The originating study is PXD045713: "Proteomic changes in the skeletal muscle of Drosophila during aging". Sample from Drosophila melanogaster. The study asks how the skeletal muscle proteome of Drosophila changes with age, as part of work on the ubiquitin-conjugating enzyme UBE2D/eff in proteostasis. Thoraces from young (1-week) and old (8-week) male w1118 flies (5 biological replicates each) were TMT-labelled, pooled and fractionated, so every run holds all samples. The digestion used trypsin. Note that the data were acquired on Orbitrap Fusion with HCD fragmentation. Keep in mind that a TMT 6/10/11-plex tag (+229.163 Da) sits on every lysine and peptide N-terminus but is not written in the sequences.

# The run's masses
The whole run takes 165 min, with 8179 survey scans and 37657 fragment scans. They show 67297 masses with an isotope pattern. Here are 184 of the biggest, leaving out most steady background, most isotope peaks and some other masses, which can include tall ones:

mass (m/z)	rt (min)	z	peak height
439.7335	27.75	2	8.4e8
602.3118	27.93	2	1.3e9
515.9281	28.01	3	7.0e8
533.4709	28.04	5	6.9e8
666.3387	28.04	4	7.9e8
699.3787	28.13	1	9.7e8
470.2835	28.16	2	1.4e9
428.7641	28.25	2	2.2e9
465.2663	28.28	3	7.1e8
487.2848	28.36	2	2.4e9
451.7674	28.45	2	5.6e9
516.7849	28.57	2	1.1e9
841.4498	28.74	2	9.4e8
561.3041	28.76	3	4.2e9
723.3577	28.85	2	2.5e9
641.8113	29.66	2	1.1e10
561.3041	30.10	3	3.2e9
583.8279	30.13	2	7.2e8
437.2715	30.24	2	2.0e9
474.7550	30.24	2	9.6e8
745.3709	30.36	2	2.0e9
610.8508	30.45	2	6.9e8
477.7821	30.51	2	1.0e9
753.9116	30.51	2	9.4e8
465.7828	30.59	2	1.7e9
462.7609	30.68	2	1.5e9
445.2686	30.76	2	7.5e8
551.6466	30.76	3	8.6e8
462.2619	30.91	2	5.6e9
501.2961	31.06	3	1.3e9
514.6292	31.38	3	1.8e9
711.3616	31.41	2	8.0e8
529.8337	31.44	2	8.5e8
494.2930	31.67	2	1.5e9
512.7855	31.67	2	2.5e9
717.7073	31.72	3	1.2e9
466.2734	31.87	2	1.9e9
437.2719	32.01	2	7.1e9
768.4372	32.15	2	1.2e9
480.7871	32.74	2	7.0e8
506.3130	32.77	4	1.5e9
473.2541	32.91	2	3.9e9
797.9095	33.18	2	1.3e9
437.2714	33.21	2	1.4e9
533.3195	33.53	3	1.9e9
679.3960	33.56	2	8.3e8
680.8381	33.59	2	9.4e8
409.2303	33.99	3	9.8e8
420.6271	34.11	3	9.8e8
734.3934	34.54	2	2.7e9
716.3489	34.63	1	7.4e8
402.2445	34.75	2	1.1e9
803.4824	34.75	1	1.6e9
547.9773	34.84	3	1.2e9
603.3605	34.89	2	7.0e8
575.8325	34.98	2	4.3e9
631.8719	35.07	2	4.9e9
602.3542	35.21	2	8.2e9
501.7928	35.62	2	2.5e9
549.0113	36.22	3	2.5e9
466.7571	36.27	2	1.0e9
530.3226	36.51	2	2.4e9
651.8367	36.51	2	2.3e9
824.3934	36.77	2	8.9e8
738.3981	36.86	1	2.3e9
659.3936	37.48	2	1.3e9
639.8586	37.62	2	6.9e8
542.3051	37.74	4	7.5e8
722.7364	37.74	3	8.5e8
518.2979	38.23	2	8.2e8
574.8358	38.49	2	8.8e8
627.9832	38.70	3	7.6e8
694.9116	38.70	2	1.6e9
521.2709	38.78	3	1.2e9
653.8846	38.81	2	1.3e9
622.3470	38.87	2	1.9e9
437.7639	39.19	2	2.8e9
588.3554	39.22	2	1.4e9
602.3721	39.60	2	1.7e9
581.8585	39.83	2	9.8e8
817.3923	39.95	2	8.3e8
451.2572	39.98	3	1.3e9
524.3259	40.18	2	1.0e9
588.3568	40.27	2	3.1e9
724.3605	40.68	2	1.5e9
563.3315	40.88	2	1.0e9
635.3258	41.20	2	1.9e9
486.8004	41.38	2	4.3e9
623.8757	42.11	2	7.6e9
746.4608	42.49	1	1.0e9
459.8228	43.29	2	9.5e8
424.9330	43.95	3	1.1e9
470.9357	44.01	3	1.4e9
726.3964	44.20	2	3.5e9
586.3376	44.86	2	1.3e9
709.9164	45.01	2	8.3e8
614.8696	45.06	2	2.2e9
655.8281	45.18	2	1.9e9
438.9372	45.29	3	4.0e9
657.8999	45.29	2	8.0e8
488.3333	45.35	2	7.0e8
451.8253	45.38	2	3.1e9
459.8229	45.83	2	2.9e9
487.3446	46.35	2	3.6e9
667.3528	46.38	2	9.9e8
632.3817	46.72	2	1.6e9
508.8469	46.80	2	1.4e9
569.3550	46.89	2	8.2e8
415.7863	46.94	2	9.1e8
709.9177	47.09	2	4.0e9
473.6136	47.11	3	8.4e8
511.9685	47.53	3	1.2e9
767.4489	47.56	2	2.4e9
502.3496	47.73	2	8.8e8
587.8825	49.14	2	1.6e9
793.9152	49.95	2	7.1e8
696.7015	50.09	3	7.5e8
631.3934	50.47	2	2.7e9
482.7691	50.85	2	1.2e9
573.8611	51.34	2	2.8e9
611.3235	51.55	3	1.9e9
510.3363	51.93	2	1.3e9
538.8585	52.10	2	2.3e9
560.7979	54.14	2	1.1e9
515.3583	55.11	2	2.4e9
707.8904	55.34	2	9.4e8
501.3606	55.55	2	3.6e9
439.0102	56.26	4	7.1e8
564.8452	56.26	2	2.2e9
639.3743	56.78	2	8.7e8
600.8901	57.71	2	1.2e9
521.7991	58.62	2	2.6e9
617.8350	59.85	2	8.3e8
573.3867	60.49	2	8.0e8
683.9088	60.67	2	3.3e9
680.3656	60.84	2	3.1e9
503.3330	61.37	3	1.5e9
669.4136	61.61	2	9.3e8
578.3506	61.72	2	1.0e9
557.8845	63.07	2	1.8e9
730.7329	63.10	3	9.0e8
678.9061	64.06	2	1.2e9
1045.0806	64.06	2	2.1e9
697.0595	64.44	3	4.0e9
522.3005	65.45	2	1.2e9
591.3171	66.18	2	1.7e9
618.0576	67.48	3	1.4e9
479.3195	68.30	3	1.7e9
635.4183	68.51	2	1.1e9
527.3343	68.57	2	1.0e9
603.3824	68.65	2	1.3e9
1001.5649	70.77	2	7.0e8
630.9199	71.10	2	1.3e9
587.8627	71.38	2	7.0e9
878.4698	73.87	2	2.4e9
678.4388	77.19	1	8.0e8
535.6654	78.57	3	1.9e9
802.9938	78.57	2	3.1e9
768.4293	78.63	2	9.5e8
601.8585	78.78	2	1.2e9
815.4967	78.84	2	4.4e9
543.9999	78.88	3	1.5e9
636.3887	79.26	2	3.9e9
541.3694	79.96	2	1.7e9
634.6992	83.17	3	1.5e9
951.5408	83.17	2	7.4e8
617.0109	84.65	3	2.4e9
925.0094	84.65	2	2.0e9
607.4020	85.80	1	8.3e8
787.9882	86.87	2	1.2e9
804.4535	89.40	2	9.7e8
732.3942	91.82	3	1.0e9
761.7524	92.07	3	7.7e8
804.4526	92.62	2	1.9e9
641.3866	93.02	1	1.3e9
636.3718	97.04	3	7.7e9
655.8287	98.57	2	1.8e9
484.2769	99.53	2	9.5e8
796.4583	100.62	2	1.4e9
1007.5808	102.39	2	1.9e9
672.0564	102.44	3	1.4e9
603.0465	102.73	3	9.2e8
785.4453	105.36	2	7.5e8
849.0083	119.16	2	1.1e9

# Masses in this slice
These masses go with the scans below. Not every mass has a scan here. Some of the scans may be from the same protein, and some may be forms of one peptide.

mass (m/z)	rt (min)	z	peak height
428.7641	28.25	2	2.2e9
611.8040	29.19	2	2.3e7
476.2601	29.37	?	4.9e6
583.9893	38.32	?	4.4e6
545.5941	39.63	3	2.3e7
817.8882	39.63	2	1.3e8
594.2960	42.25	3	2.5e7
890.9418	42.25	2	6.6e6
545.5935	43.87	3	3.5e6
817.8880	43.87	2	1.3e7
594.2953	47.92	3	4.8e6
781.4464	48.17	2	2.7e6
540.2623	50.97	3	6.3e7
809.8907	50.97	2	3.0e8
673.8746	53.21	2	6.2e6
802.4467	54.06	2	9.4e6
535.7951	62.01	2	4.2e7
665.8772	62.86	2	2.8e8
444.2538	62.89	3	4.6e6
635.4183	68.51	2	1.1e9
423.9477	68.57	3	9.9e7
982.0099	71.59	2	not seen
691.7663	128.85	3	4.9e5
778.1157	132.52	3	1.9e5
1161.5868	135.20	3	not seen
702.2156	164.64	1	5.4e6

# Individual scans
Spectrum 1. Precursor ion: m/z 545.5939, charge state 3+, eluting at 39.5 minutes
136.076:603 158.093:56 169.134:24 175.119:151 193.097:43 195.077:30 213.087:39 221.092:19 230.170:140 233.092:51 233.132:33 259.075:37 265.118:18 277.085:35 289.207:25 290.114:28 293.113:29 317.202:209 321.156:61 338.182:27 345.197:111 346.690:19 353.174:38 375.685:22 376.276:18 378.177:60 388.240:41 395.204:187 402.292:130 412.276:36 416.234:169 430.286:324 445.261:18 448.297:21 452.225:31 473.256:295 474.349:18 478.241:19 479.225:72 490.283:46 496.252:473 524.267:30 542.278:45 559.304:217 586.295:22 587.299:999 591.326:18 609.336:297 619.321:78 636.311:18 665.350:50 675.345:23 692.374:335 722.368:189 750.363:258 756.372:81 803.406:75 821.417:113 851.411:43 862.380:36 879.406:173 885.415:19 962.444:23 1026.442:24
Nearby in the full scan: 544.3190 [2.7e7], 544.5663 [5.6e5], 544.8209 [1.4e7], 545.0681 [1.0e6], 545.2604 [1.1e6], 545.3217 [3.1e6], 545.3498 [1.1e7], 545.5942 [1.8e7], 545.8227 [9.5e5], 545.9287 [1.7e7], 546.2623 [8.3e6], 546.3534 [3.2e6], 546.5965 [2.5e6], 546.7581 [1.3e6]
Ranking:
- DAGNYEM(+15.99)ITGYR, 99%
Explained peaks: 587.299 (b4); 136.076 (Imm-Y); 496.252 (y4); 692.374 (y6-CH4SO); 609.336 (y5); 473.256 (b3); 750.363 (b5); 559.304 (a4); 317.202 (a1); 722.368 (a5); 395.204 (y3); 879.406 (b6); 416.234 (b2); 175.119 (y1); 230.170 (cleaved tag); 821.417 (y7-CH4SO); 345.197 (b1); 756.372 (y6); 479.225 (y4-NH3); 321.156 (y2-NH3); 378.177 (y3-NH3); 158.093 (y1-NH3); 851.411 (a6); 193.097 (internal GY-CO); 388.240 (a2); 259.075 (internal EM(+15.99)-H2O); 862.380 (b6-NH3); 277.085 (internal EM(+15.99)); 293.113 (internal YE); 338.182 (y2); 1026.442 (b7); 962.444 (b7-CH4SO); 478.241 (y4-H2O); 221.092 (internal GY); 885.415 (y7); 265.118 (internal YE-CO); 591.326 (y5-H2O); 445.261 (a3)

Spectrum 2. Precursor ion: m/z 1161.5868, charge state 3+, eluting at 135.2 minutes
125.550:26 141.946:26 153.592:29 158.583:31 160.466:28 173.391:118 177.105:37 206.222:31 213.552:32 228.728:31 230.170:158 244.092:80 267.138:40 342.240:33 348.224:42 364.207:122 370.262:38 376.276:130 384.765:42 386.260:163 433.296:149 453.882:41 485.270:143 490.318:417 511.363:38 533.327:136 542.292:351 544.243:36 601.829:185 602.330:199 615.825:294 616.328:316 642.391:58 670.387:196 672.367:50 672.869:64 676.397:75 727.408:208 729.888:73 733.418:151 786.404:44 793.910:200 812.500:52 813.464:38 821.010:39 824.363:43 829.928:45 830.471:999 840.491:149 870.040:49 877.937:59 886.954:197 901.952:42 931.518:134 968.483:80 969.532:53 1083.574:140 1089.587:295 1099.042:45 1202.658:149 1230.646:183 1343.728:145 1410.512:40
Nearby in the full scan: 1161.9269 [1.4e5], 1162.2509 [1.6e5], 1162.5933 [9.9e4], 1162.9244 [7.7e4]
Ranking:
- GVFHGLENFINEANYMSQIGTTPGWGGK, 99%
Explained peaks: 830.471 (y6); 490.318 (y3); 542.292 (b8++); 616.328 (b9++ M+1); 1089.587 (y9); 615.825 (b9++); 727.408 (b5); 793.910 (b12++); 670.387 (b4); 1230.646 (b9); 386.260 (b2); 230.170 (cleaved tag); 733.418 (y5); 840.491 (b6); 433.296 (y2); 1343.728 (b10); 485.270 (b7++); 1083.574 (b8); 533.327 (b3); 931.518 (y7); 376.276 (y1); 364.207 (b5++); 244.092 (internal EN); 676.397 (y4); 672.869 (b10++ M+1); 877.937 (b14-NH3++); 642.391 (a4); 969.532 (b7); 812.500 (a6); 672.367 (b10++)

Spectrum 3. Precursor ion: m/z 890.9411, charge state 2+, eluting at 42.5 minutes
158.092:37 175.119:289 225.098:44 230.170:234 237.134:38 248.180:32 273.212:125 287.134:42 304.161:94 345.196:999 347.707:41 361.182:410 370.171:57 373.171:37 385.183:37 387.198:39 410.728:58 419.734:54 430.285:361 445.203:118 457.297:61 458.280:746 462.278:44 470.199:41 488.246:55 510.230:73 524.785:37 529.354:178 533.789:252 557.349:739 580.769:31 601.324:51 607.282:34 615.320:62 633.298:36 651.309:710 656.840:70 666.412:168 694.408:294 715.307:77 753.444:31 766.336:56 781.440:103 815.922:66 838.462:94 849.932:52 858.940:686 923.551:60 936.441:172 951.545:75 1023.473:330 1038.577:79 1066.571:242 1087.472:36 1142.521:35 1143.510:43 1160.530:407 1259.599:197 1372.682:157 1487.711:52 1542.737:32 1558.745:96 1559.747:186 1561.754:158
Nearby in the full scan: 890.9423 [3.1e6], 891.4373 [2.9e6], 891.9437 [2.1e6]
Ranking:
- DIVHSGLDYTM(+15.99)ER, 99%
Explained peaks: 345.196 (b1); 458.280 (b2); 557.349 (b3); 651.309 (y5-CH4SO); 858.940 (precursor-CH4SO++); 1160.530 (y10-CH4SO); 430.285 (a2); 1023.473 (y9-CH4SO); 694.408 (b4); 175.119 (y1); 533.789 (b8++); 1066.571 (b8); 230.170 (cleaved tag); 1259.599 (y11-CH4SO); 529.354 (a3); 936.441 (y8-CH4SO); 666.412 (a4); 1372.682 (y12-CH4SO); 781.440 (b5); 838.462 (b6); 304.161 (y2); 1038.577 (a8); 715.307 (y5); 951.545 (b7); 656.840 (b10-H2O++); 615.320 (b9++); 923.551 (a7); 410.728 (b6-H2O++); 766.336 (y6-CH4SO); 488.246 (y4-CH4SO); 419.734 (b6++); 225.098 (internal HS); 287.134 (y2-NH3); 387.198 (y3-CH4SO); 237.134 (internal VH); 158.092 (y1-NH3); 373.171 (internal SGLD); 524.785 (b8-H2O++); 1087.472 (y9); 753.444 (a5)

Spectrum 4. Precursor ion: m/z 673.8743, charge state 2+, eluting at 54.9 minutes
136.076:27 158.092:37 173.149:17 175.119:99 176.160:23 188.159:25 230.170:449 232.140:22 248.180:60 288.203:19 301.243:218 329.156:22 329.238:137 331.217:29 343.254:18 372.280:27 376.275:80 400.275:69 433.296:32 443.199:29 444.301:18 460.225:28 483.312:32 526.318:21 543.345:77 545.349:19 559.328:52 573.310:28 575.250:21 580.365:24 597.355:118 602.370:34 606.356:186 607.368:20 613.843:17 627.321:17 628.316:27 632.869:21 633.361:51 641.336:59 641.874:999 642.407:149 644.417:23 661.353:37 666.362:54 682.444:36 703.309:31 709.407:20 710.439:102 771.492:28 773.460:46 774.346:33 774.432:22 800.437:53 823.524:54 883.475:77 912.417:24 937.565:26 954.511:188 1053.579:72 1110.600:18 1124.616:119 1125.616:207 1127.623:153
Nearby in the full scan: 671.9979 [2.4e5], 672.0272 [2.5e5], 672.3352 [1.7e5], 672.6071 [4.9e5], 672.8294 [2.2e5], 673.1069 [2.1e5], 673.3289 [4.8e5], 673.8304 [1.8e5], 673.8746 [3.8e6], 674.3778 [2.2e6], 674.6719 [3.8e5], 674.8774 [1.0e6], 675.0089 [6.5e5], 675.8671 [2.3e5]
Ranking:
- VAM(+15.99)NILNNGR, 99%
Explained peaks: 641.874 (precursor-CH4SO++); 230.170 (cleaved tag); 301.243 (a1); 954.511 (y9-CH4SO); 329.238 (b1); 597.355 (b4-CH4SO); 710.439 (b5-CH4SO); 175.119 (y1); 883.475 (y8-CH4SO); 400.275 (b2); 823.524 (b6-CH4SO); 800.437 (y7); 633.361 (a4); 661.353 (b4); 158.092 (y1-NH3); 483.312 (b3-CH4SO); 443.199 (y4-NH3); 460.225 (y4); 573.310 (y5); 372.280 (a2); 937.565 (b7-CH4SO); 329.156 (y3-NH3); 232.140 (y2); 774.432 (b5)

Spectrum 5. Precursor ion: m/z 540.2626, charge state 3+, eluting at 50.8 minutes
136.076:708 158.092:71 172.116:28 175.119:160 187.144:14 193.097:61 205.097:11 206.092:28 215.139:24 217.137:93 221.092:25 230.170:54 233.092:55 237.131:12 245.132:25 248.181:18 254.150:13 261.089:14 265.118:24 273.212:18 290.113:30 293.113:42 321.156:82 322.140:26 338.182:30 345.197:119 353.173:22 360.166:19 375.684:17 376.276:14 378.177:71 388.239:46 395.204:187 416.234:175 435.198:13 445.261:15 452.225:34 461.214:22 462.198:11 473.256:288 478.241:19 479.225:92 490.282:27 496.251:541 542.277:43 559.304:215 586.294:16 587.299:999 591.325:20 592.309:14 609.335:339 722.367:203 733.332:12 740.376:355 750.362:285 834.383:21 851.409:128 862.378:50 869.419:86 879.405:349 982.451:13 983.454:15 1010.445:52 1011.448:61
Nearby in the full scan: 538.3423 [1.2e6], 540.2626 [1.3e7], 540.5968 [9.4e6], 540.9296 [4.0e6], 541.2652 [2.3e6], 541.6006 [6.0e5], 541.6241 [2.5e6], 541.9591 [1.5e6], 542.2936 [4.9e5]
Compared with scan 1, the neutral mass is about 15.99 Da lighter. Shared peaks include that scan's b4, b5, b6, y1, y2, y3, y4 and y5. Moved by the same mass: that scan's b7 to 1010.445, y6 to 740.376, y7 to 869.419.
Ranking:
- DAGNYEMITGYR, 99%
Explained peaks: 587.299 (b4); 136.076 (Imm-Y); 496.251 (y4); 740.376 (y6); 879.405 (b6); 609.335 (y5); 473.256 (b3); 750.362 (b5); 559.304 (a4); 722.367 (y6-H2O); 395.204 (y3); 416.234 (b2); 175.119 (y1); 851.409 (y7-H2O); 345.197 (b1); 217.137 (internal MI-CO); 479.225 (y4-NH3); 869.419 (y7); 321.156 (y2-NH3); 158.092 (y1-NH3); 378.177 (y3-NH3); 193.097 (internal GY-CO); 1011.448 (b7 M+1); 230.170 (cleaved tag); 1010.445 (b7); 862.378 (b6-NH3); 388.239 (a2); 293.113 (internal YE); 338.182 (y2); 322.140 (internal TGY); 245.132 (internal MI); 221.092 (internal GY); 265.118 (internal YE-CO); 215.139 (internal IT); 591.325 (y5-H2O); 478.241 (y4-H2O); 983.454 (a7 M+1); 445.261 (a3); 261.089 (internal EM); 592.309 (y5-NH3); 187.144 (internal IT-CO); 982.451 (a7); 733.332 (b5-NH3)

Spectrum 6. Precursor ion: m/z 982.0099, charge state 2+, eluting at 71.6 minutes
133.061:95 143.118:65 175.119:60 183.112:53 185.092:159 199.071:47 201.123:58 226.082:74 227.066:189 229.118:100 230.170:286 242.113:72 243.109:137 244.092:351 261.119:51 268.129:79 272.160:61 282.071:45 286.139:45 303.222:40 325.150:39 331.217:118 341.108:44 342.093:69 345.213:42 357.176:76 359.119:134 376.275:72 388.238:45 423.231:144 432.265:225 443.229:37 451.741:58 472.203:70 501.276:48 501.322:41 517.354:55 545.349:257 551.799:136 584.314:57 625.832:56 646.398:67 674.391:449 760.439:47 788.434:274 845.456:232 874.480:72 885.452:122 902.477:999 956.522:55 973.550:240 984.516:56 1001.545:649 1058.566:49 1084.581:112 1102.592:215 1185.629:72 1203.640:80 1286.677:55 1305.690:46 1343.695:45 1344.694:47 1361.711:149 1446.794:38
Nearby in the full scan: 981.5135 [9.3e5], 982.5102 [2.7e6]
Ranking:
- TTLENGGVTTTGILDQN, 99%
Explained peaks: 902.477 (b7); 1001.545 (b8); 674.391 (b4); 244.092 (y2-NH3); 230.170 (cleaved tag); 788.434 (b5); 545.349 (b3); 973.550 (a8); 845.456 (b6); 432.265 (b2); 1102.592 (b9); 1361.711 (b12); 243.109 (y2-H2O); 359.119 (y3-NH3); 885.452 (b7-NH3); 331.217 (b1); 1084.581 (b9-H2O); 229.118 (internal LD); 133.061 (y1); 1203.640 (b10); 357.176 (internal LEN); 874.480 (a7); 1185.629 (b10-H2O); 472.203 (y4-NH3); 646.398 (a4); 272.160 (internal TGI); 201.123 (internal VT); 984.516 (b8-NH3); 517.354 (a3); 1286.677 (b11-H2O); 183.112 (internal VT-H2O); 261.119 (y2); 1344.694 (b12-NH3); 760.439 (a5); 1343.695 (b12-H2O); 303.222 (a1)

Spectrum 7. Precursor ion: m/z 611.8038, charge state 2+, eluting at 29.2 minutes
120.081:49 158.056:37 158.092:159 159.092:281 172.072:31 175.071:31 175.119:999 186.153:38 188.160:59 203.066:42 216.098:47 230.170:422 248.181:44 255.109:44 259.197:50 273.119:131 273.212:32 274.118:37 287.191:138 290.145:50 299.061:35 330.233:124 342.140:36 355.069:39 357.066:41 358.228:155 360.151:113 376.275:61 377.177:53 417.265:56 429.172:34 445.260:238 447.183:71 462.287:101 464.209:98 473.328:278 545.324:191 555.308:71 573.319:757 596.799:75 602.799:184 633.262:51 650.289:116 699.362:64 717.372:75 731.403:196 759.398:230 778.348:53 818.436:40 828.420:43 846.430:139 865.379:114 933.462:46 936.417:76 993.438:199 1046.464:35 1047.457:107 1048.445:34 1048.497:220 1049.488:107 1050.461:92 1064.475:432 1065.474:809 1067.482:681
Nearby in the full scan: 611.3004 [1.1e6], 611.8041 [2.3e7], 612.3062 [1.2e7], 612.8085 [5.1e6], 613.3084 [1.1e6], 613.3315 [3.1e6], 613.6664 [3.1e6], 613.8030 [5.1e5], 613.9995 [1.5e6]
Ranking:
- GASQWSSDR, 99%
Explained peaks: 175.119 (y1); 573.319 (b4); 230.170 (cleaved tag); 159.092 (Imm-W); 445.260 (b3); 759.398 (b5); 1048.497 (b8); 731.403 (a5); 545.324 (a4); 602.799 (precursor-H2O++); 158.092 (y1-NH3); 358.228 (b2); 846.430 (b6); 287.191 (b1); 273.119 (y2-NH3); 330.233 (a2); 650.289 (y5); 865.379 (y7); 360.151 (y3-NH3); 464.209 (y4); 936.417 (y8); 555.308 (b4-H2O); 447.183 (y4-NH3); 417.265 (a3); 778.348 (y6); 377.177 (y3); 633.262 (y5-NH3); 259.197 (a1); 290.145 (y2); 216.098 (internal SQ); 933.462 (b7); 828.420 (b6-H2O); 203.066 (internal SD); 818.436 (a6); 274.118 (internal WS); 175.071 (internal SS)

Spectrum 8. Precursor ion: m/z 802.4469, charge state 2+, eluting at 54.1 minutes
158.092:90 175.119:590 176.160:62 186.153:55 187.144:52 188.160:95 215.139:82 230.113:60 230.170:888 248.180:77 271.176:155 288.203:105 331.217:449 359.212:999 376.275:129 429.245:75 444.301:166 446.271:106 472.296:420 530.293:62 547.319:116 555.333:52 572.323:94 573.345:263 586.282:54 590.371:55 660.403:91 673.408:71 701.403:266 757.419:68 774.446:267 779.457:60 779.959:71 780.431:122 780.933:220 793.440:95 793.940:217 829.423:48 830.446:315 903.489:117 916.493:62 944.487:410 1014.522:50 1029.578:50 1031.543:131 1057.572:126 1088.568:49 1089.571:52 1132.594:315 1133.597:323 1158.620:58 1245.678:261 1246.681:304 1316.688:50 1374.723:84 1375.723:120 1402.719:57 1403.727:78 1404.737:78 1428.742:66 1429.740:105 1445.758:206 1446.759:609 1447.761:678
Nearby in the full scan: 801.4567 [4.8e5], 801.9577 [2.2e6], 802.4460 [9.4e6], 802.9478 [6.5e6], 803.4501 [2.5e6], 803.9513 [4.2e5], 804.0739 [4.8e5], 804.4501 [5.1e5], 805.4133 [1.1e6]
Ranking:
- EITQENLTGTLR, 99%
Explained peaks: 359.212 (b1); 230.170 (cleaved tag); 175.119 (y1); 331.217 (a1); 472.296 (b2); 944.487 (b6); 1133.597 (y10 M+1); 830.446 (b5); 1132.594 (y10); 1246.681 (y11 M+1); 774.446 (y7); 701.403 (b4); 573.345 (b3); 1245.678 (y11); 793.940 (precursor-NH3++); 444.301 (a2); 271.176 (y2-NH3); 1031.543 (y9); 1057.572 (b7); 903.489 (y8); 547.319 (y5); 446.271 (y4); 288.203 (y2); 793.440 (precursor-H2O++); 660.403 (y6); 158.092 (y1-NH3); 215.139 (internal IT); 429.245 (y4-NH3); 673.408 (a4); 757.419 (y7-NH3); 530.293 (y5-NH3); 916.493 (a6); 230.113 (internal TQ); 1158.620 (b8); 187.144 (internal IT-CO); 555.333 (b3-H2O); 1029.578 (a7); 1014.522 (y9-NH3); 1316.688 (b10)

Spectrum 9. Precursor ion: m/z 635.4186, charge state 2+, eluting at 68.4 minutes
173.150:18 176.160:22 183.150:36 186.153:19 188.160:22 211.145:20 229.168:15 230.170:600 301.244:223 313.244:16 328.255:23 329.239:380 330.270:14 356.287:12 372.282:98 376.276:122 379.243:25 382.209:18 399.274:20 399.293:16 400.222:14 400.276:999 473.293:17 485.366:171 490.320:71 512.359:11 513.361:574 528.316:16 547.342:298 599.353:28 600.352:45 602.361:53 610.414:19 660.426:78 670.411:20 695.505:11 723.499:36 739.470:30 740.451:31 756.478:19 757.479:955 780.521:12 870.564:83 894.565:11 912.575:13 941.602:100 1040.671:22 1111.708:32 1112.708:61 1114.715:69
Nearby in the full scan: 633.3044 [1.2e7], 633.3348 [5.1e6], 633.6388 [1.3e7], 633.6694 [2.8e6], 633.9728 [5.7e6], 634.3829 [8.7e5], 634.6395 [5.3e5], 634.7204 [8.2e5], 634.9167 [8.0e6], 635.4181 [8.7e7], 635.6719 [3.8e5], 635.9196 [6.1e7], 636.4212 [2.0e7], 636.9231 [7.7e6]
Ranking:
- VAIPIGNK, 99%
Explained peaks: 400.276 (b2); 757.479 (y5); 230.170 (cleaved tag); 513.361 (b3); 329.239 (b1); 547.342 (y3); 301.244 (a1); 485.366 (a3); 376.276 (y1); 941.602 (y7); 372.282 (a2); 870.564 (y6); 660.426 (y4); 490.320 (y2); 183.150 (internal IP-CO); 723.499 (b5); 740.451 (y5-NH3); 379.243 (y5++); 211.145 (internal IP); 610.414 (b4); 382.209 (internal PIGN); 473.293 (y2-NH3); 780.521 (b6); 695.505 (a5); 894.565 (b7)

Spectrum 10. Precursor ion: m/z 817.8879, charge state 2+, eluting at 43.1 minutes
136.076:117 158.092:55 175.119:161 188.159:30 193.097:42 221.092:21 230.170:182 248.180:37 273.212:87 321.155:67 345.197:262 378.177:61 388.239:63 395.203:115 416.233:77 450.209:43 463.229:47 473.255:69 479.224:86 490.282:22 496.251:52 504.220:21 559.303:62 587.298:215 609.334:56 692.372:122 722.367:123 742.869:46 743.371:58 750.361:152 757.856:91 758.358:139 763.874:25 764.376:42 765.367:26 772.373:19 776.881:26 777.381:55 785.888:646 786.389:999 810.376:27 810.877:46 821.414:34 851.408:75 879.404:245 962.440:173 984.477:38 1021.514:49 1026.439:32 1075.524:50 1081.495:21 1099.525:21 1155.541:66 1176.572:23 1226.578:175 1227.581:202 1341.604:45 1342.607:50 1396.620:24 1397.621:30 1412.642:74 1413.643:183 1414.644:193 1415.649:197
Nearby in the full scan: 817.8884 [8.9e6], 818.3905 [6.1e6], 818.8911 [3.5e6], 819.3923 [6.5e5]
Same neutral mass as scan 1, at another charge, but 4 min later. Shared peaks include that scan's b4, b5, b6, b7, y1, y3, y4 and y5.
Ranking:
- DAGNYEM(+15.99)ITGYR, 99%
Explained peaks: 786.389 (precursor-CH4SO++ M+1); 785.888 (precursor-CH4SO++); 345.197 (b1); 879.404 (b6); 587.298 (b4); 1227.581 (y11-CH4SO M+1); 230.170 (cleaved tag); 1226.578 (y11-CH4SO); 962.440 (b7-CH4SO); 175.119 (y1); 750.361 (b5); 722.367 (a5); 692.372 (y6-CH4SO); 136.076 (Imm-Y); 395.203 (y3); 479.224 (y4-NH3); 416.233 (b2); 851.408 (a6); 473.255 (b3); 321.155 (y2-NH3); 1155.541 (y10-CH4SO); 388.239 (a2); 559.303 (a4); 378.177 (y3-NH3); 609.334 (y5); 158.092 (y1-NH3); 496.251 (y4); 1075.524 (b8-CH4SO); 984.477 (y8-CH4SO); 821.414 (y7-CH4SO); 1026.439 (b7); 1176.572 (b9-CH4SO)

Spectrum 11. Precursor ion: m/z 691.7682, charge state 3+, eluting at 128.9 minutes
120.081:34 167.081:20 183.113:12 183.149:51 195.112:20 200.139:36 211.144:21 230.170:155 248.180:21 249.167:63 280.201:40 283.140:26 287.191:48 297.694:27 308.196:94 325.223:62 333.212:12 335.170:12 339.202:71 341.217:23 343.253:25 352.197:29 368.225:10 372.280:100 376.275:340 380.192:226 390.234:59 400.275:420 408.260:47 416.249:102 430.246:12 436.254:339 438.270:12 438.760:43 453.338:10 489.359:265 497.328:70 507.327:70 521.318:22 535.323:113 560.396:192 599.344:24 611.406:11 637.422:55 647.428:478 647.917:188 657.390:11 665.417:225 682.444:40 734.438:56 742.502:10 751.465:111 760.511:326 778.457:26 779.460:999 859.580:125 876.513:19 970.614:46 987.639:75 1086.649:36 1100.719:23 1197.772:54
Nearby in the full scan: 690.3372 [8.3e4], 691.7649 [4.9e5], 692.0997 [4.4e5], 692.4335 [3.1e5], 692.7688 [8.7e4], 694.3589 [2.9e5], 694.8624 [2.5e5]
Ranking:
- GLPPANPPIQVLSALK, 99%
Explained peaks: 779.460 (b6); 647.428 (y4); 400.275 (b2); 376.275 (y1); 436.254 (internal PPIQ); 760.511 (y5); 489.359 (y2); 380.192 (internal PPAN); 665.417 (b5); 560.396 (y3); 647.917 (y10++); 230.170 (cleaved tag); 859.580 (y6); 535.323 (internal PPIQV); 751.465 (a6); 372.280 (a2); 308.196 (internal LPP); 987.639 (y7); 339.202 (internal PIQ); 497.328 (b3); 637.422 (a5); 1197.772 (y9); 183.149 (internal LP-CO); 287.191 (b1); 970.614 (y7-NH3); 1086.649 (b9); 283.140 (internal PAN); 1100.719 (y8); 341.217 (internal IQV); 211.144 (internal LP); 195.112 (internal PP); 876.513 (b7); 438.270 (internal PIQV); 742.502 (y5-H2O)

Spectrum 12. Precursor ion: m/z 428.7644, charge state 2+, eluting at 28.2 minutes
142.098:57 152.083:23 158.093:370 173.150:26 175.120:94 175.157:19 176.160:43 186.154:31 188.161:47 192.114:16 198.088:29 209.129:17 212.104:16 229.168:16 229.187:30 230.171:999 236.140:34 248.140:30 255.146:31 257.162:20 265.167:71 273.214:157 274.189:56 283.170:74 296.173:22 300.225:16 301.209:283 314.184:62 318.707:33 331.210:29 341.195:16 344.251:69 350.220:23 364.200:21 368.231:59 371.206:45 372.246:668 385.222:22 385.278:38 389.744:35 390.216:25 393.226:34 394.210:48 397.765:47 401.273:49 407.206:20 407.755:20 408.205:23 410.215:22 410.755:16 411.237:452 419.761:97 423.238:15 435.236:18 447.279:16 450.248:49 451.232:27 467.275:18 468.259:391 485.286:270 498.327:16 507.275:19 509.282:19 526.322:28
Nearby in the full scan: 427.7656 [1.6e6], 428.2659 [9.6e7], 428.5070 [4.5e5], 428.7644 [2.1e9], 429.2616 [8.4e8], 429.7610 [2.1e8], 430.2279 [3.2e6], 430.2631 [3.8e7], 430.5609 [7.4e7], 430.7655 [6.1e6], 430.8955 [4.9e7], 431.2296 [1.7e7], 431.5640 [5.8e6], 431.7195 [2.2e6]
Ranking:
- AAGPGVR, 95%
Explained peaks: 230.171 (cleaved tag); 372.246 (b2); 411.237 (y4-NH3); 468.259 (y5-NH3); 158.093 (y1-NH3); 301.209 (b1); 485.286 (y5); 273.214 (a1); 419.761 (precursor-H2O++); 175.120 (y1); 344.251 (a2); 314.184 (y3-NH3); 274.189 (y2); 401.273 (a3); 331.210 (y3); 526.322 (b4); 257.162 (y2-NH3); 498.327 (a4); 212.104 (internal GPG)

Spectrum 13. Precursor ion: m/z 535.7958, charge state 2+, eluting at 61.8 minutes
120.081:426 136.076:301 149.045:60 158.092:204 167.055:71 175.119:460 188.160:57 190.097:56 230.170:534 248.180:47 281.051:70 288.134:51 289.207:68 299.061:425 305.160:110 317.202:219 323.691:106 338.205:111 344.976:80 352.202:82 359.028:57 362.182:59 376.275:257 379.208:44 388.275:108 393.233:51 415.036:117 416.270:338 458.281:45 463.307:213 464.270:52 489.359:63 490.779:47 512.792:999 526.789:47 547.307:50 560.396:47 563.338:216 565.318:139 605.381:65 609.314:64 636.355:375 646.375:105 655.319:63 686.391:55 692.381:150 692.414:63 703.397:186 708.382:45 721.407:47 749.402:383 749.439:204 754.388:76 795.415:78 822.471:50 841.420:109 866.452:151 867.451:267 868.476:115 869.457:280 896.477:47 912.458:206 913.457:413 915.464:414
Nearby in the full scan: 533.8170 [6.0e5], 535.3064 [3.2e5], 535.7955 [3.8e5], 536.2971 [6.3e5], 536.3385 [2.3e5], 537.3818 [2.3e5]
Ranking:
- SVFEGFR, 99%
Explained peaks: 230.170 (cleaved tag); 175.119 (y1); 120.081 (Imm-F); 749.402 (b5); 416.270 (b2); 317.202 (b1); 563.338 (b3); 158.092 (y1-NH3); 692.381 (b4); 868.476 (a6); 305.160 (y2-NH3); 388.275 (a2); 754.388 (y6); 289.207 (a1); 655.319 (y5); 362.182 (y3-NH3); 526.789 (precursor-H2O++); 721.407 (a5); 896.477 (b6); 379.208 (y3)

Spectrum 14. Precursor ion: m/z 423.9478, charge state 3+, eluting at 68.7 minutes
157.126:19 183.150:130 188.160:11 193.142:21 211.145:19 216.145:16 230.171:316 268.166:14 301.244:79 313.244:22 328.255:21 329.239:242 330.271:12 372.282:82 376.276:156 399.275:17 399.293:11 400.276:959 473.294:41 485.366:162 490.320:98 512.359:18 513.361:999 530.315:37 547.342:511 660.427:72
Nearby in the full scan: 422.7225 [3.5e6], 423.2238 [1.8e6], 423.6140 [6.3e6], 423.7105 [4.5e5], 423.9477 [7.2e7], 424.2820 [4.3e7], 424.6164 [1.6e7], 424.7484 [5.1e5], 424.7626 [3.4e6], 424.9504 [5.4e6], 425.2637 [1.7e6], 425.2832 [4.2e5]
Same neutral mass as scan 9, in a different charge state and at about the same time. Shared peaks include that scan's b1, b2, b3, y1, y2, y3 and y4.
Ranking:
- VAIPIGNK, 99%
Explained peaks: 513.361 (b3); 400.276 (b2); 547.342 (y3); 230.171 (cleaved tag); 329.239 (b1); 485.366 (a3); 376.276 (y1); 183.150 (internal IP-CO); 490.320 (y2); 372.282 (a2); 301.244 (a1); 660.427 (y4); 473.294 (y2-NH3); 530.315 (y3-NH3); 211.145 (internal IP); 268.166 (internal PIG)

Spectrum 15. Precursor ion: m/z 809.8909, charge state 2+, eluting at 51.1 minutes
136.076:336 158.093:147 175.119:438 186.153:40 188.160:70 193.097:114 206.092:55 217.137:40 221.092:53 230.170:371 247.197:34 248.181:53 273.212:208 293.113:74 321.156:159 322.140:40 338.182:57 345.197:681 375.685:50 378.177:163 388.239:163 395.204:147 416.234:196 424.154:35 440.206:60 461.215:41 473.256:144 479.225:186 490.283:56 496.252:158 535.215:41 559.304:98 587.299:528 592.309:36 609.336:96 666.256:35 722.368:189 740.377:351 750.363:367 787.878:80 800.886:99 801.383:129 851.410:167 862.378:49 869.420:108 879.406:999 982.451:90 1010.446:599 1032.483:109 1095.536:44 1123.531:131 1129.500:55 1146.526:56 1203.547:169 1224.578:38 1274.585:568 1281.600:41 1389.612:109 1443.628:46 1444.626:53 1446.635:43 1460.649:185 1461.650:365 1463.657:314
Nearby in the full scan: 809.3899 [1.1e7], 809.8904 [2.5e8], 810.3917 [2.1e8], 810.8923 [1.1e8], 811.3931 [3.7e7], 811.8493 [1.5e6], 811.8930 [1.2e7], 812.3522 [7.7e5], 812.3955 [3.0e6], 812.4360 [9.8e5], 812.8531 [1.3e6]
Same neutral mass as scan 5, at another charge and at about the same time. Shared peaks include that scan's b7, y1, y2, y3, y4, y5, y6 and y7.
Ranking:
- DAGNYEMITGYR, 99%
Explained peaks: 879.406 (b6); 345.197 (b1); 1010.446 (b7); 1274.585 (y11); 587.299 (b4); 175.119 (y1); 230.170 (cleaved tag); 750.363 (b5); 740.377 (y6); 136.076 (Imm-Y); 416.234 (b2); 722.368 (y6-H2O); 479.225 (y4-NH3); 1203.547 (y10); 851.410 (y7-H2O); 378.177 (y3-NH3); 388.239 (a2); 321.156 (y2-NH3); 496.252 (y4); 395.204 (y3); 158.093 (y1-NH3); 473.256 (b3); 1123.531 (b8); 801.383 (precursor-NH3++); 193.097 (internal GY-CO); 1032.483 (y8); 869.420 (y7); 800.886 (precursor-H2O++); 559.304 (a4); 609.336 (y5); 982.451 (a7); 293.113 (internal YE); 338.182 (y2); 1146.526 (y9); 1129.500 (y9-NH3); 221.092 (internal GY); 862.378 (b6-NH3); 1095.536 (a8); 1281.600 (b10); 322.140 (internal TGY); 1224.578 (b9); 592.309 (y5-NH3); 424.154 (internal YEM)

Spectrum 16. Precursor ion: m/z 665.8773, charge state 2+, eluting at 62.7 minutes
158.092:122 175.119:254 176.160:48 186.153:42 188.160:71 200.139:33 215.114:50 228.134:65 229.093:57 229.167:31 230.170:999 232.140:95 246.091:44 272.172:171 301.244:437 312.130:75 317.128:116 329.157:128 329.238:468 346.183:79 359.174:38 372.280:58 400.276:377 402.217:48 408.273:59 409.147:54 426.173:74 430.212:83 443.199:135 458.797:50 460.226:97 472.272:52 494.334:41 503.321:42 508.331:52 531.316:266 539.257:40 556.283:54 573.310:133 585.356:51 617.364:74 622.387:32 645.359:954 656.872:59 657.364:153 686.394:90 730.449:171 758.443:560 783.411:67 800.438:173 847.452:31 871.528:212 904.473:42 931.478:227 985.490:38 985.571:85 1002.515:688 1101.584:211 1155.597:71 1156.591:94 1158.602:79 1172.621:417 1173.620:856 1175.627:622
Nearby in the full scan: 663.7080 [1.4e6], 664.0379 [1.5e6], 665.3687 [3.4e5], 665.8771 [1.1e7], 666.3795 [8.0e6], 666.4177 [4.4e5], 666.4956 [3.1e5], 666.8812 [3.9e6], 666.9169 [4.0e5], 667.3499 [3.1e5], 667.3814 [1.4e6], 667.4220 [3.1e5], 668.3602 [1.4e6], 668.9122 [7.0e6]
Relative to scan 4, the neutral mass is about 15.99 Da lighter. Recurring here: scan 4's b1, b2, y1, y2, y4, y5 and y7. Shifted by that mass: that scan's b4 to 645.359, b5 to 758.443.
Ranking:
- VAMNILNNGR, 99%
Explained peaks: 230.170 (cleaved tag); 645.359 (b4); 1002.515 (y9); 758.443 (b5); 329.238 (b1); 301.244 (a1); 400.276 (b2); 531.316 (b3); 175.119 (y1); 931.478 (y8); 871.528 (b6); 800.438 (y7); 730.449 (a5); 657.364 (precursor-NH3++); 443.199 (y4-NH3); 573.310 (y5); 329.157 (y3-NH3); 158.092 (y1-NH3); 317.128 (internal AMN); 460.226 (y4); 232.140 (y2); 686.394 (y6); 985.571 (b7); 430.212 (internal AMNI); 346.183 (y3); 617.364 (a4); 783.411 (y7-NH3); 228.134 (internal NI); 656.872 (precursor-H2O++); 372.280 (a2); 229.093 (internal NN); 556.283 (y5-NH3); 215.114 (y2-NH3); 246.091 (internal MN); 503.321 (a3); 985.490 (y9-NH3); 359.174 (internal MNI); 200.139 (internal NI-CO)

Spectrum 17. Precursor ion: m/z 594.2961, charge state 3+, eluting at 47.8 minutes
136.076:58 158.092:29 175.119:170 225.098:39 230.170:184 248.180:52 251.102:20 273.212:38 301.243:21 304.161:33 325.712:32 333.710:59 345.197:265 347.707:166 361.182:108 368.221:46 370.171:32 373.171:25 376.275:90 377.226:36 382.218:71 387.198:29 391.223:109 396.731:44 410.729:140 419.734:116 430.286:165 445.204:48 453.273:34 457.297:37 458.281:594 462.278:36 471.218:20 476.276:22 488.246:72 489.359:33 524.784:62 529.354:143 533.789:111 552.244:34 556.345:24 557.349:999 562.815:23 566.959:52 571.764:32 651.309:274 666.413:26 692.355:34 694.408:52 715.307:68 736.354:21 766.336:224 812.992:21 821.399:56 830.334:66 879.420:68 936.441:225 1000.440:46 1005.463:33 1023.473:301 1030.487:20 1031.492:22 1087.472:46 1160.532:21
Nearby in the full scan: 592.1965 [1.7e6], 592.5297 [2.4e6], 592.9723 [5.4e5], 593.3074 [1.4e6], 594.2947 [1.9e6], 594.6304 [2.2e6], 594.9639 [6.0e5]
Same neutral mass as scan 3, at another charge, but 5 min later. The peaks in common include that scan's b3, b4, b6++, b8++, y1, y2, y5 and y9.
Ranking:
- DIVHSGLDYTM(+15.99)ER, 99%
Explained peaks: 557.349 (b3); 458.281 (b2); 1023.473 (y9-CH4SO); 651.309 (y5-CH4SO); 345.197 (b1); 936.441 (y8-CH4SO); 766.336 (y6-CH4SO); 230.170 (cleaved tag); 175.119 (y1); 347.707 (b4++); 430.286 (a2); 529.354 (a3); 410.729 (b6-H2O++); 419.734 (b6++); 533.789 (b8++); 391.223 (b5++); 488.246 (y4-CH4SO); 382.218 (b5-H2O++); 879.420 (y7-CH4SO); 715.307 (y5); 830.334 (y6); 524.784 (b8-H2O++); 136.076 (Imm-Y); 694.408 (b4); 1087.472 (y9); 1000.440 (y8); 225.098 (internal HS); 552.244 (y4); 304.161 (y2); 158.092 (y1-NH3); 387.198 (y3-CH4SO); 666.413 (a4); 373.171 (internal SGLD); 476.276 (b7++); 1160.532 (y10-CH4SO)

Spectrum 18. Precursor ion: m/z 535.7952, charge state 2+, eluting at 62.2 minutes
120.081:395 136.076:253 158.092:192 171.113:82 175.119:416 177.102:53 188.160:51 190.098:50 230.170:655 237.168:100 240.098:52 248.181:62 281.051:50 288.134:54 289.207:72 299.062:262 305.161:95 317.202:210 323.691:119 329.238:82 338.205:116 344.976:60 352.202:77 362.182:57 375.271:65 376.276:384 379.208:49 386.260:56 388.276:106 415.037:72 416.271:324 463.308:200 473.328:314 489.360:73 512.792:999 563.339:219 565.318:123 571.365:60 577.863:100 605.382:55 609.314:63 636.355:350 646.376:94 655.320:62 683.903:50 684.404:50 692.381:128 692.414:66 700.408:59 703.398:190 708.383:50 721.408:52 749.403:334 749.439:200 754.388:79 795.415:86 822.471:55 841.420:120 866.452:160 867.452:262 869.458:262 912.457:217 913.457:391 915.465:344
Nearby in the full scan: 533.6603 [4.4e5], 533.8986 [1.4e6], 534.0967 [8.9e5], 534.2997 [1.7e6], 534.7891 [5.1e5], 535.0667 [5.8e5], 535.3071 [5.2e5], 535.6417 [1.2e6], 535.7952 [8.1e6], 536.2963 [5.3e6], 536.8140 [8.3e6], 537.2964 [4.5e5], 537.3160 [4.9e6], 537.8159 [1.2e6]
The same precursor as scan 13 and at about the same time. Shared peaks include scan 13's b2, b3, b4, b5, y1, y3, y5 and y6.
Ranking:
- SVFEGFR, 99%
Explained peaks: 230.170 (cleaved tag); 175.119 (y1); 120.081 (Imm-F); 749.403 (b5); 416.271 (b2); 563.339 (b3); 317.202 (b1); 158.092 (y1-NH3); 692.381 (b4); 388.276 (a2); 305.161 (y2-NH3); 754.388 (y6); 289.207 (a1); 655.320 (y5); 362.182 (y3-NH3); 721.408 (a5); 379.208 (y3)

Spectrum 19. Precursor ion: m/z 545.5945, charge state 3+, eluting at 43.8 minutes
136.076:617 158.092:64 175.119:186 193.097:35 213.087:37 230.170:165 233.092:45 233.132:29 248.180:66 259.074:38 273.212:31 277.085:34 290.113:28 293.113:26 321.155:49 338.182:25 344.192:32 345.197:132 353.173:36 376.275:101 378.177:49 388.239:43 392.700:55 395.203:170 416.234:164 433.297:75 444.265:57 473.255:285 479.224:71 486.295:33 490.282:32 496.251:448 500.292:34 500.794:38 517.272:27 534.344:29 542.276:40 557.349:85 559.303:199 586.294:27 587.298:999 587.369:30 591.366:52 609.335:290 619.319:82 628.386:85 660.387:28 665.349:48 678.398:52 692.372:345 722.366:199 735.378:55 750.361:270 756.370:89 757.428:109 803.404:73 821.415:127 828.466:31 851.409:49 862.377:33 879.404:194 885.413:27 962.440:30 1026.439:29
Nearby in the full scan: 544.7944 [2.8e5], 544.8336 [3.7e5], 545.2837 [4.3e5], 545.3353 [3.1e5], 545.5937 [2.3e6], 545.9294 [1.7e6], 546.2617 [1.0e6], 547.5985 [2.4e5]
The same neutral mass as scan 10, in a different charge state. The peaks in common include that scan's b4, b5, b6, b7, y1, y3, y4 and y5.
Ranking:
- DAGNYEM(+15.99)ITGYR, 99%
Explained peaks: 587.298 (b4); 136.076 (Imm-Y); 496.251 (y4); 692.372 (y6-CH4SO); 609.335 (y5); 473.255 (b3); 750.361 (b5); 559.303 (a4); 722.366 (a5); 879.404 (b6); 175.119 (y1); 395.203 (y3); 230.170 (cleaved tag); 416.234 (b2); 345.197 (b1); 821.415 (y7-CH4SO); 756.370 (y6); 479.224 (y4-NH3); 158.092 (y1-NH3); 851.409 (a6); 321.155 (y2-NH3); 378.177 (y3-NH3); 388.239 (a2); 259.074 (internal EM(+15.99)-H2O); 277.085 (internal EM(+15.99)); 862.377 (b6-NH3); 962.440 (b7-CH4SO); 1026.439 (b7); 885.413 (y7); 293.113 (internal YE); 338.182 (y2)

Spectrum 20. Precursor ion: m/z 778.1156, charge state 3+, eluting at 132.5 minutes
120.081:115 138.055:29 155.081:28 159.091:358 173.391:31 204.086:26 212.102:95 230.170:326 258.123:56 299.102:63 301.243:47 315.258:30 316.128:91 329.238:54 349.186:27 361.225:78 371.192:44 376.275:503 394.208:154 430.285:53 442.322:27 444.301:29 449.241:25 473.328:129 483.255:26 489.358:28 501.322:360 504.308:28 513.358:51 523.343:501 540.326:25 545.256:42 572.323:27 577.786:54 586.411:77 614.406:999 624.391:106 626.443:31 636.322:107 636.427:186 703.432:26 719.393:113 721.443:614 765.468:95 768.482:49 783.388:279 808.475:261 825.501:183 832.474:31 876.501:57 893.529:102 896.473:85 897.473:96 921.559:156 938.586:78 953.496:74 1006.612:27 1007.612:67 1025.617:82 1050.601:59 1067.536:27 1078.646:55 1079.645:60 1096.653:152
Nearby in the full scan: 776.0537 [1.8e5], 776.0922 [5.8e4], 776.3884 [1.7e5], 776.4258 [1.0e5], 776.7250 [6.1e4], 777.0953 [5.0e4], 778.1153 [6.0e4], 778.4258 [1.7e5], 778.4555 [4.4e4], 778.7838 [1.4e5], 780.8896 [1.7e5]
Ranking:
- VTAIPGGLSAWELSPTFK, 99%
Explained peaks: 614.406 (b4); 721.443 (y4); 376.275 (y1); 523.343 (y2); 501.322 (b3); 159.091 (Imm-W); 230.170 (cleaved tag); 808.475 (y5); 825.501 (b7); 921.559 (y6); 1096.653 (b10); 473.328 (a3); 120.081 (Imm-F); 624.391 (y3); 212.102 (internal PGG); 316.128 (internal WE); 1025.617 (b9); 361.225 (y4++); 938.586 (b8); 586.411 (a4); 1007.612 (b9-H2O); 1079.645 (b10-H2O M+1); 1050.601 (y7); 258.123 (internal AW); 1078.646 (b10-H2O); 329.238 (b1); 430.285 (b2); 768.482 (b6); 301.243 (a1); 155.081 (internal PG); 483.255 (internal PGGLSA); 703.432 (y4-H2O)

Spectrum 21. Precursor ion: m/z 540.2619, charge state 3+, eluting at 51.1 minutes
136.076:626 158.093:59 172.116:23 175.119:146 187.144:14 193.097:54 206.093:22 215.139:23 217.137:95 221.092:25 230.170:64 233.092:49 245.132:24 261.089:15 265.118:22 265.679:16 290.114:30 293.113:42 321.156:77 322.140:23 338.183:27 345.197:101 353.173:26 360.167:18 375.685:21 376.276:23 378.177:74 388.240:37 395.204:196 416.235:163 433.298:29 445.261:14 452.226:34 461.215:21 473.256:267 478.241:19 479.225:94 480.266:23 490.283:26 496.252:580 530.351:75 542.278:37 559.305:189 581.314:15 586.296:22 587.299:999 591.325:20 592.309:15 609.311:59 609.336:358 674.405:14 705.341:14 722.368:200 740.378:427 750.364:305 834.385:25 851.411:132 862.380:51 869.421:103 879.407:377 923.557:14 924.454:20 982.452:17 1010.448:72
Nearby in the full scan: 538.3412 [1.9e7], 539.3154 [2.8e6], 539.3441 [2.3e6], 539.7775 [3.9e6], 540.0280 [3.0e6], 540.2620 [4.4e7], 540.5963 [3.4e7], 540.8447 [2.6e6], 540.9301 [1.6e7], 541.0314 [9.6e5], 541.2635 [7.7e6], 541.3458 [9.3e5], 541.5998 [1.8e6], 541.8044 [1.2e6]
Same precursor as scan 5 and at about the same time. Recurring here: scan 5's b7, y1, y2, y3, y4, y5, y6 and y7.
Ranking:
- DAGNYEMITGYR, 99%
Explained peaks: 587.299 (b4); 136.076 (Imm-Y); 496.252 (y4); 740.378 (y6); 879.407 (b6); 609.336 (y5); 750.364 (b5); 473.256 (b3); 722.368 (y6-H2O); 395.204 (y3); 559.305 (a4); 416.235 (b2); 175.119 (y1); 851.411 (y7-H2O); 869.421 (y7); 345.197 (b1); 217.137 (internal MI-CO); 479.225 (y4-NH3); 321.156 (y2-NH3); 378.177 (y3-NH3); 1010.448 (b7); 230.170 (cleaved tag); 158.093 (y1-NH3); 193.097 (internal GY-CO); 862.380 (b6-NH3); 293.113 (internal YE); 388.240 (a2); 338.183 (y2); 221.092 (internal GY); 245.132 (internal MI); 322.140 (internal TGY); 215.139 (internal IT); 265.118 (internal YE-CO); 591.325 (y5-H2O); 478.241 (y4-H2O); 982.452 (a7); 592.309 (y5-NH3); 261.089 (internal EM); 187.144 (internal IT-CO); 445.261 (a3)

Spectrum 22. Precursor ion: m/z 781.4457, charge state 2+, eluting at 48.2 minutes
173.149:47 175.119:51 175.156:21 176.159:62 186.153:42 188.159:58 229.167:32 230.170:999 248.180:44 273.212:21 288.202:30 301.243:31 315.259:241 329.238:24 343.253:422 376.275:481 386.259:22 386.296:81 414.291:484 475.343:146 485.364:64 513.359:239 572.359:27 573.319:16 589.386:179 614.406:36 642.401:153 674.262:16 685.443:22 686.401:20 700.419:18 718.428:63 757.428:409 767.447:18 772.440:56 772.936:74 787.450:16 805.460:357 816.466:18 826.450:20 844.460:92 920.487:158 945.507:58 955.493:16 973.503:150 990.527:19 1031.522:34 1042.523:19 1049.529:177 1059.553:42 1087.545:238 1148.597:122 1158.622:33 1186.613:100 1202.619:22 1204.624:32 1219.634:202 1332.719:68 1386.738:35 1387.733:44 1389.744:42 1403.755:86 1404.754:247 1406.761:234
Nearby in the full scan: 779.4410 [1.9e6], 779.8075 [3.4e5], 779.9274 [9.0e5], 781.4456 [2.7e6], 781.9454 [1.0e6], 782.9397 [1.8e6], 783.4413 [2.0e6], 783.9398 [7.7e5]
Ranking:
- LAVEDSENVK, 99%
Explained peaks: 230.170 (cleaved tag); 414.291 (b2); 376.275 (y1); 343.253 (b1); 757.428 (b5); 805.460 (y5); 315.259 (a1); 513.359 (b3); 1087.545 (b8); 1219.634 (y9); 589.386 (y3); 1049.529 (y7); 920.487 (y6); 642.401 (b4); 973.503 (b7); 475.343 (y2); 1148.597 (y8); 1186.613 (b9); 844.460 (b6); 386.296 (a2); 772.936 (precursor-NH3++); 485.364 (a3); 718.428 (y4); 945.507 (a7); 772.440 (precursor-H2O++); 1059.553 (a8); 614.406 (a4); 1031.522 (y7-H2O); 1158.622 (a9); 572.359 (y3-NH3); 826.450 (b6-H2O); 700.419 (y4-H2O); 816.466 (a6); 787.450 (y5-H2O); 955.493 (b7-H2O)

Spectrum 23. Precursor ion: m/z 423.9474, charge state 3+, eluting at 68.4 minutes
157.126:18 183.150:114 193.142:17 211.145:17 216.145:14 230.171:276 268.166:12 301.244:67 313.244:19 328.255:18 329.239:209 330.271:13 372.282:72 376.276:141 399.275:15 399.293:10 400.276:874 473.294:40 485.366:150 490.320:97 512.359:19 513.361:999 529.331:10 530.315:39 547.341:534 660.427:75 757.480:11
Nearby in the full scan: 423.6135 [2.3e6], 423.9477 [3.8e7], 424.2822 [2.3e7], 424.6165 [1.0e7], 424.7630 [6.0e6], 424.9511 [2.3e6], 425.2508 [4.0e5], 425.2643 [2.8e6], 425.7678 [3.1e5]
The same precursor as scan 14 and at about the same time. Recurring here: scan 14's b1, b2, b3, y1, y2, y3 and y4.
Ranking:
- VAIPIGNK, 99%
Explained peaks: 513.361 (b3); 400.276 (b2); 547.341 (y3); 230.171 (cleaved tag); 329.239 (b1); 485.366 (a3); 376.276 (y1); 183.150 (internal IP-CO); 490.320 (y2); 660.427 (y4); 372.282 (a2); 301.244 (a1); 473.294 (y2-NH3); 530.315 (y3-NH3); 211.145 (internal IP); 268.166 (internal PIG); 757.480 (y5); 529.331 (y3-H2O)

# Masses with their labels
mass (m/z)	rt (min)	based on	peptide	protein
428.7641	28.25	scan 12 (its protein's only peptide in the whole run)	AAGPGVR	Zasp52 (rests on one peptide)
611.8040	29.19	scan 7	GASQWSSDR	CG8230
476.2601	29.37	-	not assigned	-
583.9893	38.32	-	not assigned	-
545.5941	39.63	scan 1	DAGNYEM(+15.99)ITGYR	Gdh
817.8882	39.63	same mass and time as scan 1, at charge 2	DAGNYEM(+15.99)ITGYR	Gdh
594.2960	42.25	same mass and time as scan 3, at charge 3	DIVHSGLDYTM(+15.99)ER	Gdh
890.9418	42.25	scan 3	DIVHSGLDYTM(+15.99)ER	Gdh
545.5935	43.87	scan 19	DAGNYEM(+15.99)ITGYR	Gdh
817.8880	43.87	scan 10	DAGNYEM(+15.99)ITGYR	Gdh
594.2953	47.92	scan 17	DIVHSGLDYTM(+15.99)ER	Gdh
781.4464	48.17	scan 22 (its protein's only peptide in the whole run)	LAVEDSENVK	MIP21737p (D5SHT7) (rests on one peptide)
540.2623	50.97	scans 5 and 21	DAGNYEMITGYR	Gdh
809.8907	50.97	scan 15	DAGNYEMITGYR	Gdh
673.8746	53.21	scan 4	VAM(+15.99)NILNNGR	Very long-chain specific acyl-CoA dehydrogenase, mitochondrial (C9QPI7)
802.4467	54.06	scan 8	EITQENLTGTLR	Uncharacterized protein, isoform B (A1Z9K0)
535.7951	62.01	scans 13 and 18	SVFEGFR	CG8230
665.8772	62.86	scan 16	VAMNILNNGR	Very long-chain specific acyl-CoA dehydrogenase, mitochondrial (C9QPI7)
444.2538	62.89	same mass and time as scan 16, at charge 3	VAMNILNNGR	Very long-chain specific acyl-CoA dehydrogenase, mitochondrial (C9QPI7)
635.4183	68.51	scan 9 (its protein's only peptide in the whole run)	VAIPIGNK	Rtnl1 (rests on one peptide)
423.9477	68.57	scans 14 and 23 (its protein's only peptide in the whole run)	VAIPIGNK	Rtnl1 (rests on one peptide)
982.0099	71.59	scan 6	TTLENGGVTTTGILDQN	Very long-chain specific acyl-CoA dehydrogenase, mitochondrial (C9QPI7)
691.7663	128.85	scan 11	GLPPANPPIQVLSALK	Uncharacterized protein, isoform B (A1Z9K0)
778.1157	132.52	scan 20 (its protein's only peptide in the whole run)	VTAIPGGLSAWELSPTFK	mrn (rests on one peptide)
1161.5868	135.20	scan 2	GVFHGLENFINEANYMSQIGTTPGWGGK	Gdh
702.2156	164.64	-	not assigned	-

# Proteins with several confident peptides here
- Scans 1, 2, 3, 5, 10, 15, 17, 19 and 21: 3 peptides of Glutamate dehydrogenase, mitochondrial (Gdh, P54385). These scans cover residues 116-127, 266-293 and 509-521 of its 562 residues.
- Scans 4, 6 and 16: 2 peptides of Very long-chain specific acyl-CoA dehydrogenase, mitochondrial (CG7461-RB, C9QPI7). These scans cover residues 322-331 and 628-644 of its 644 residues.
- Scans 7, 13 and 18: 2 peptides of Dymeclin (CG8230, Q7KNA0). These scans cover residues 589-595 and 640-648 of its 699 residues.
- Scans 8 and 11: 2 peptides of Uncharacterized protein, isoform B (EP(2)2054, A1Z9K0). These scans cover residues 370-385 and 409-420 of its 1333 residues.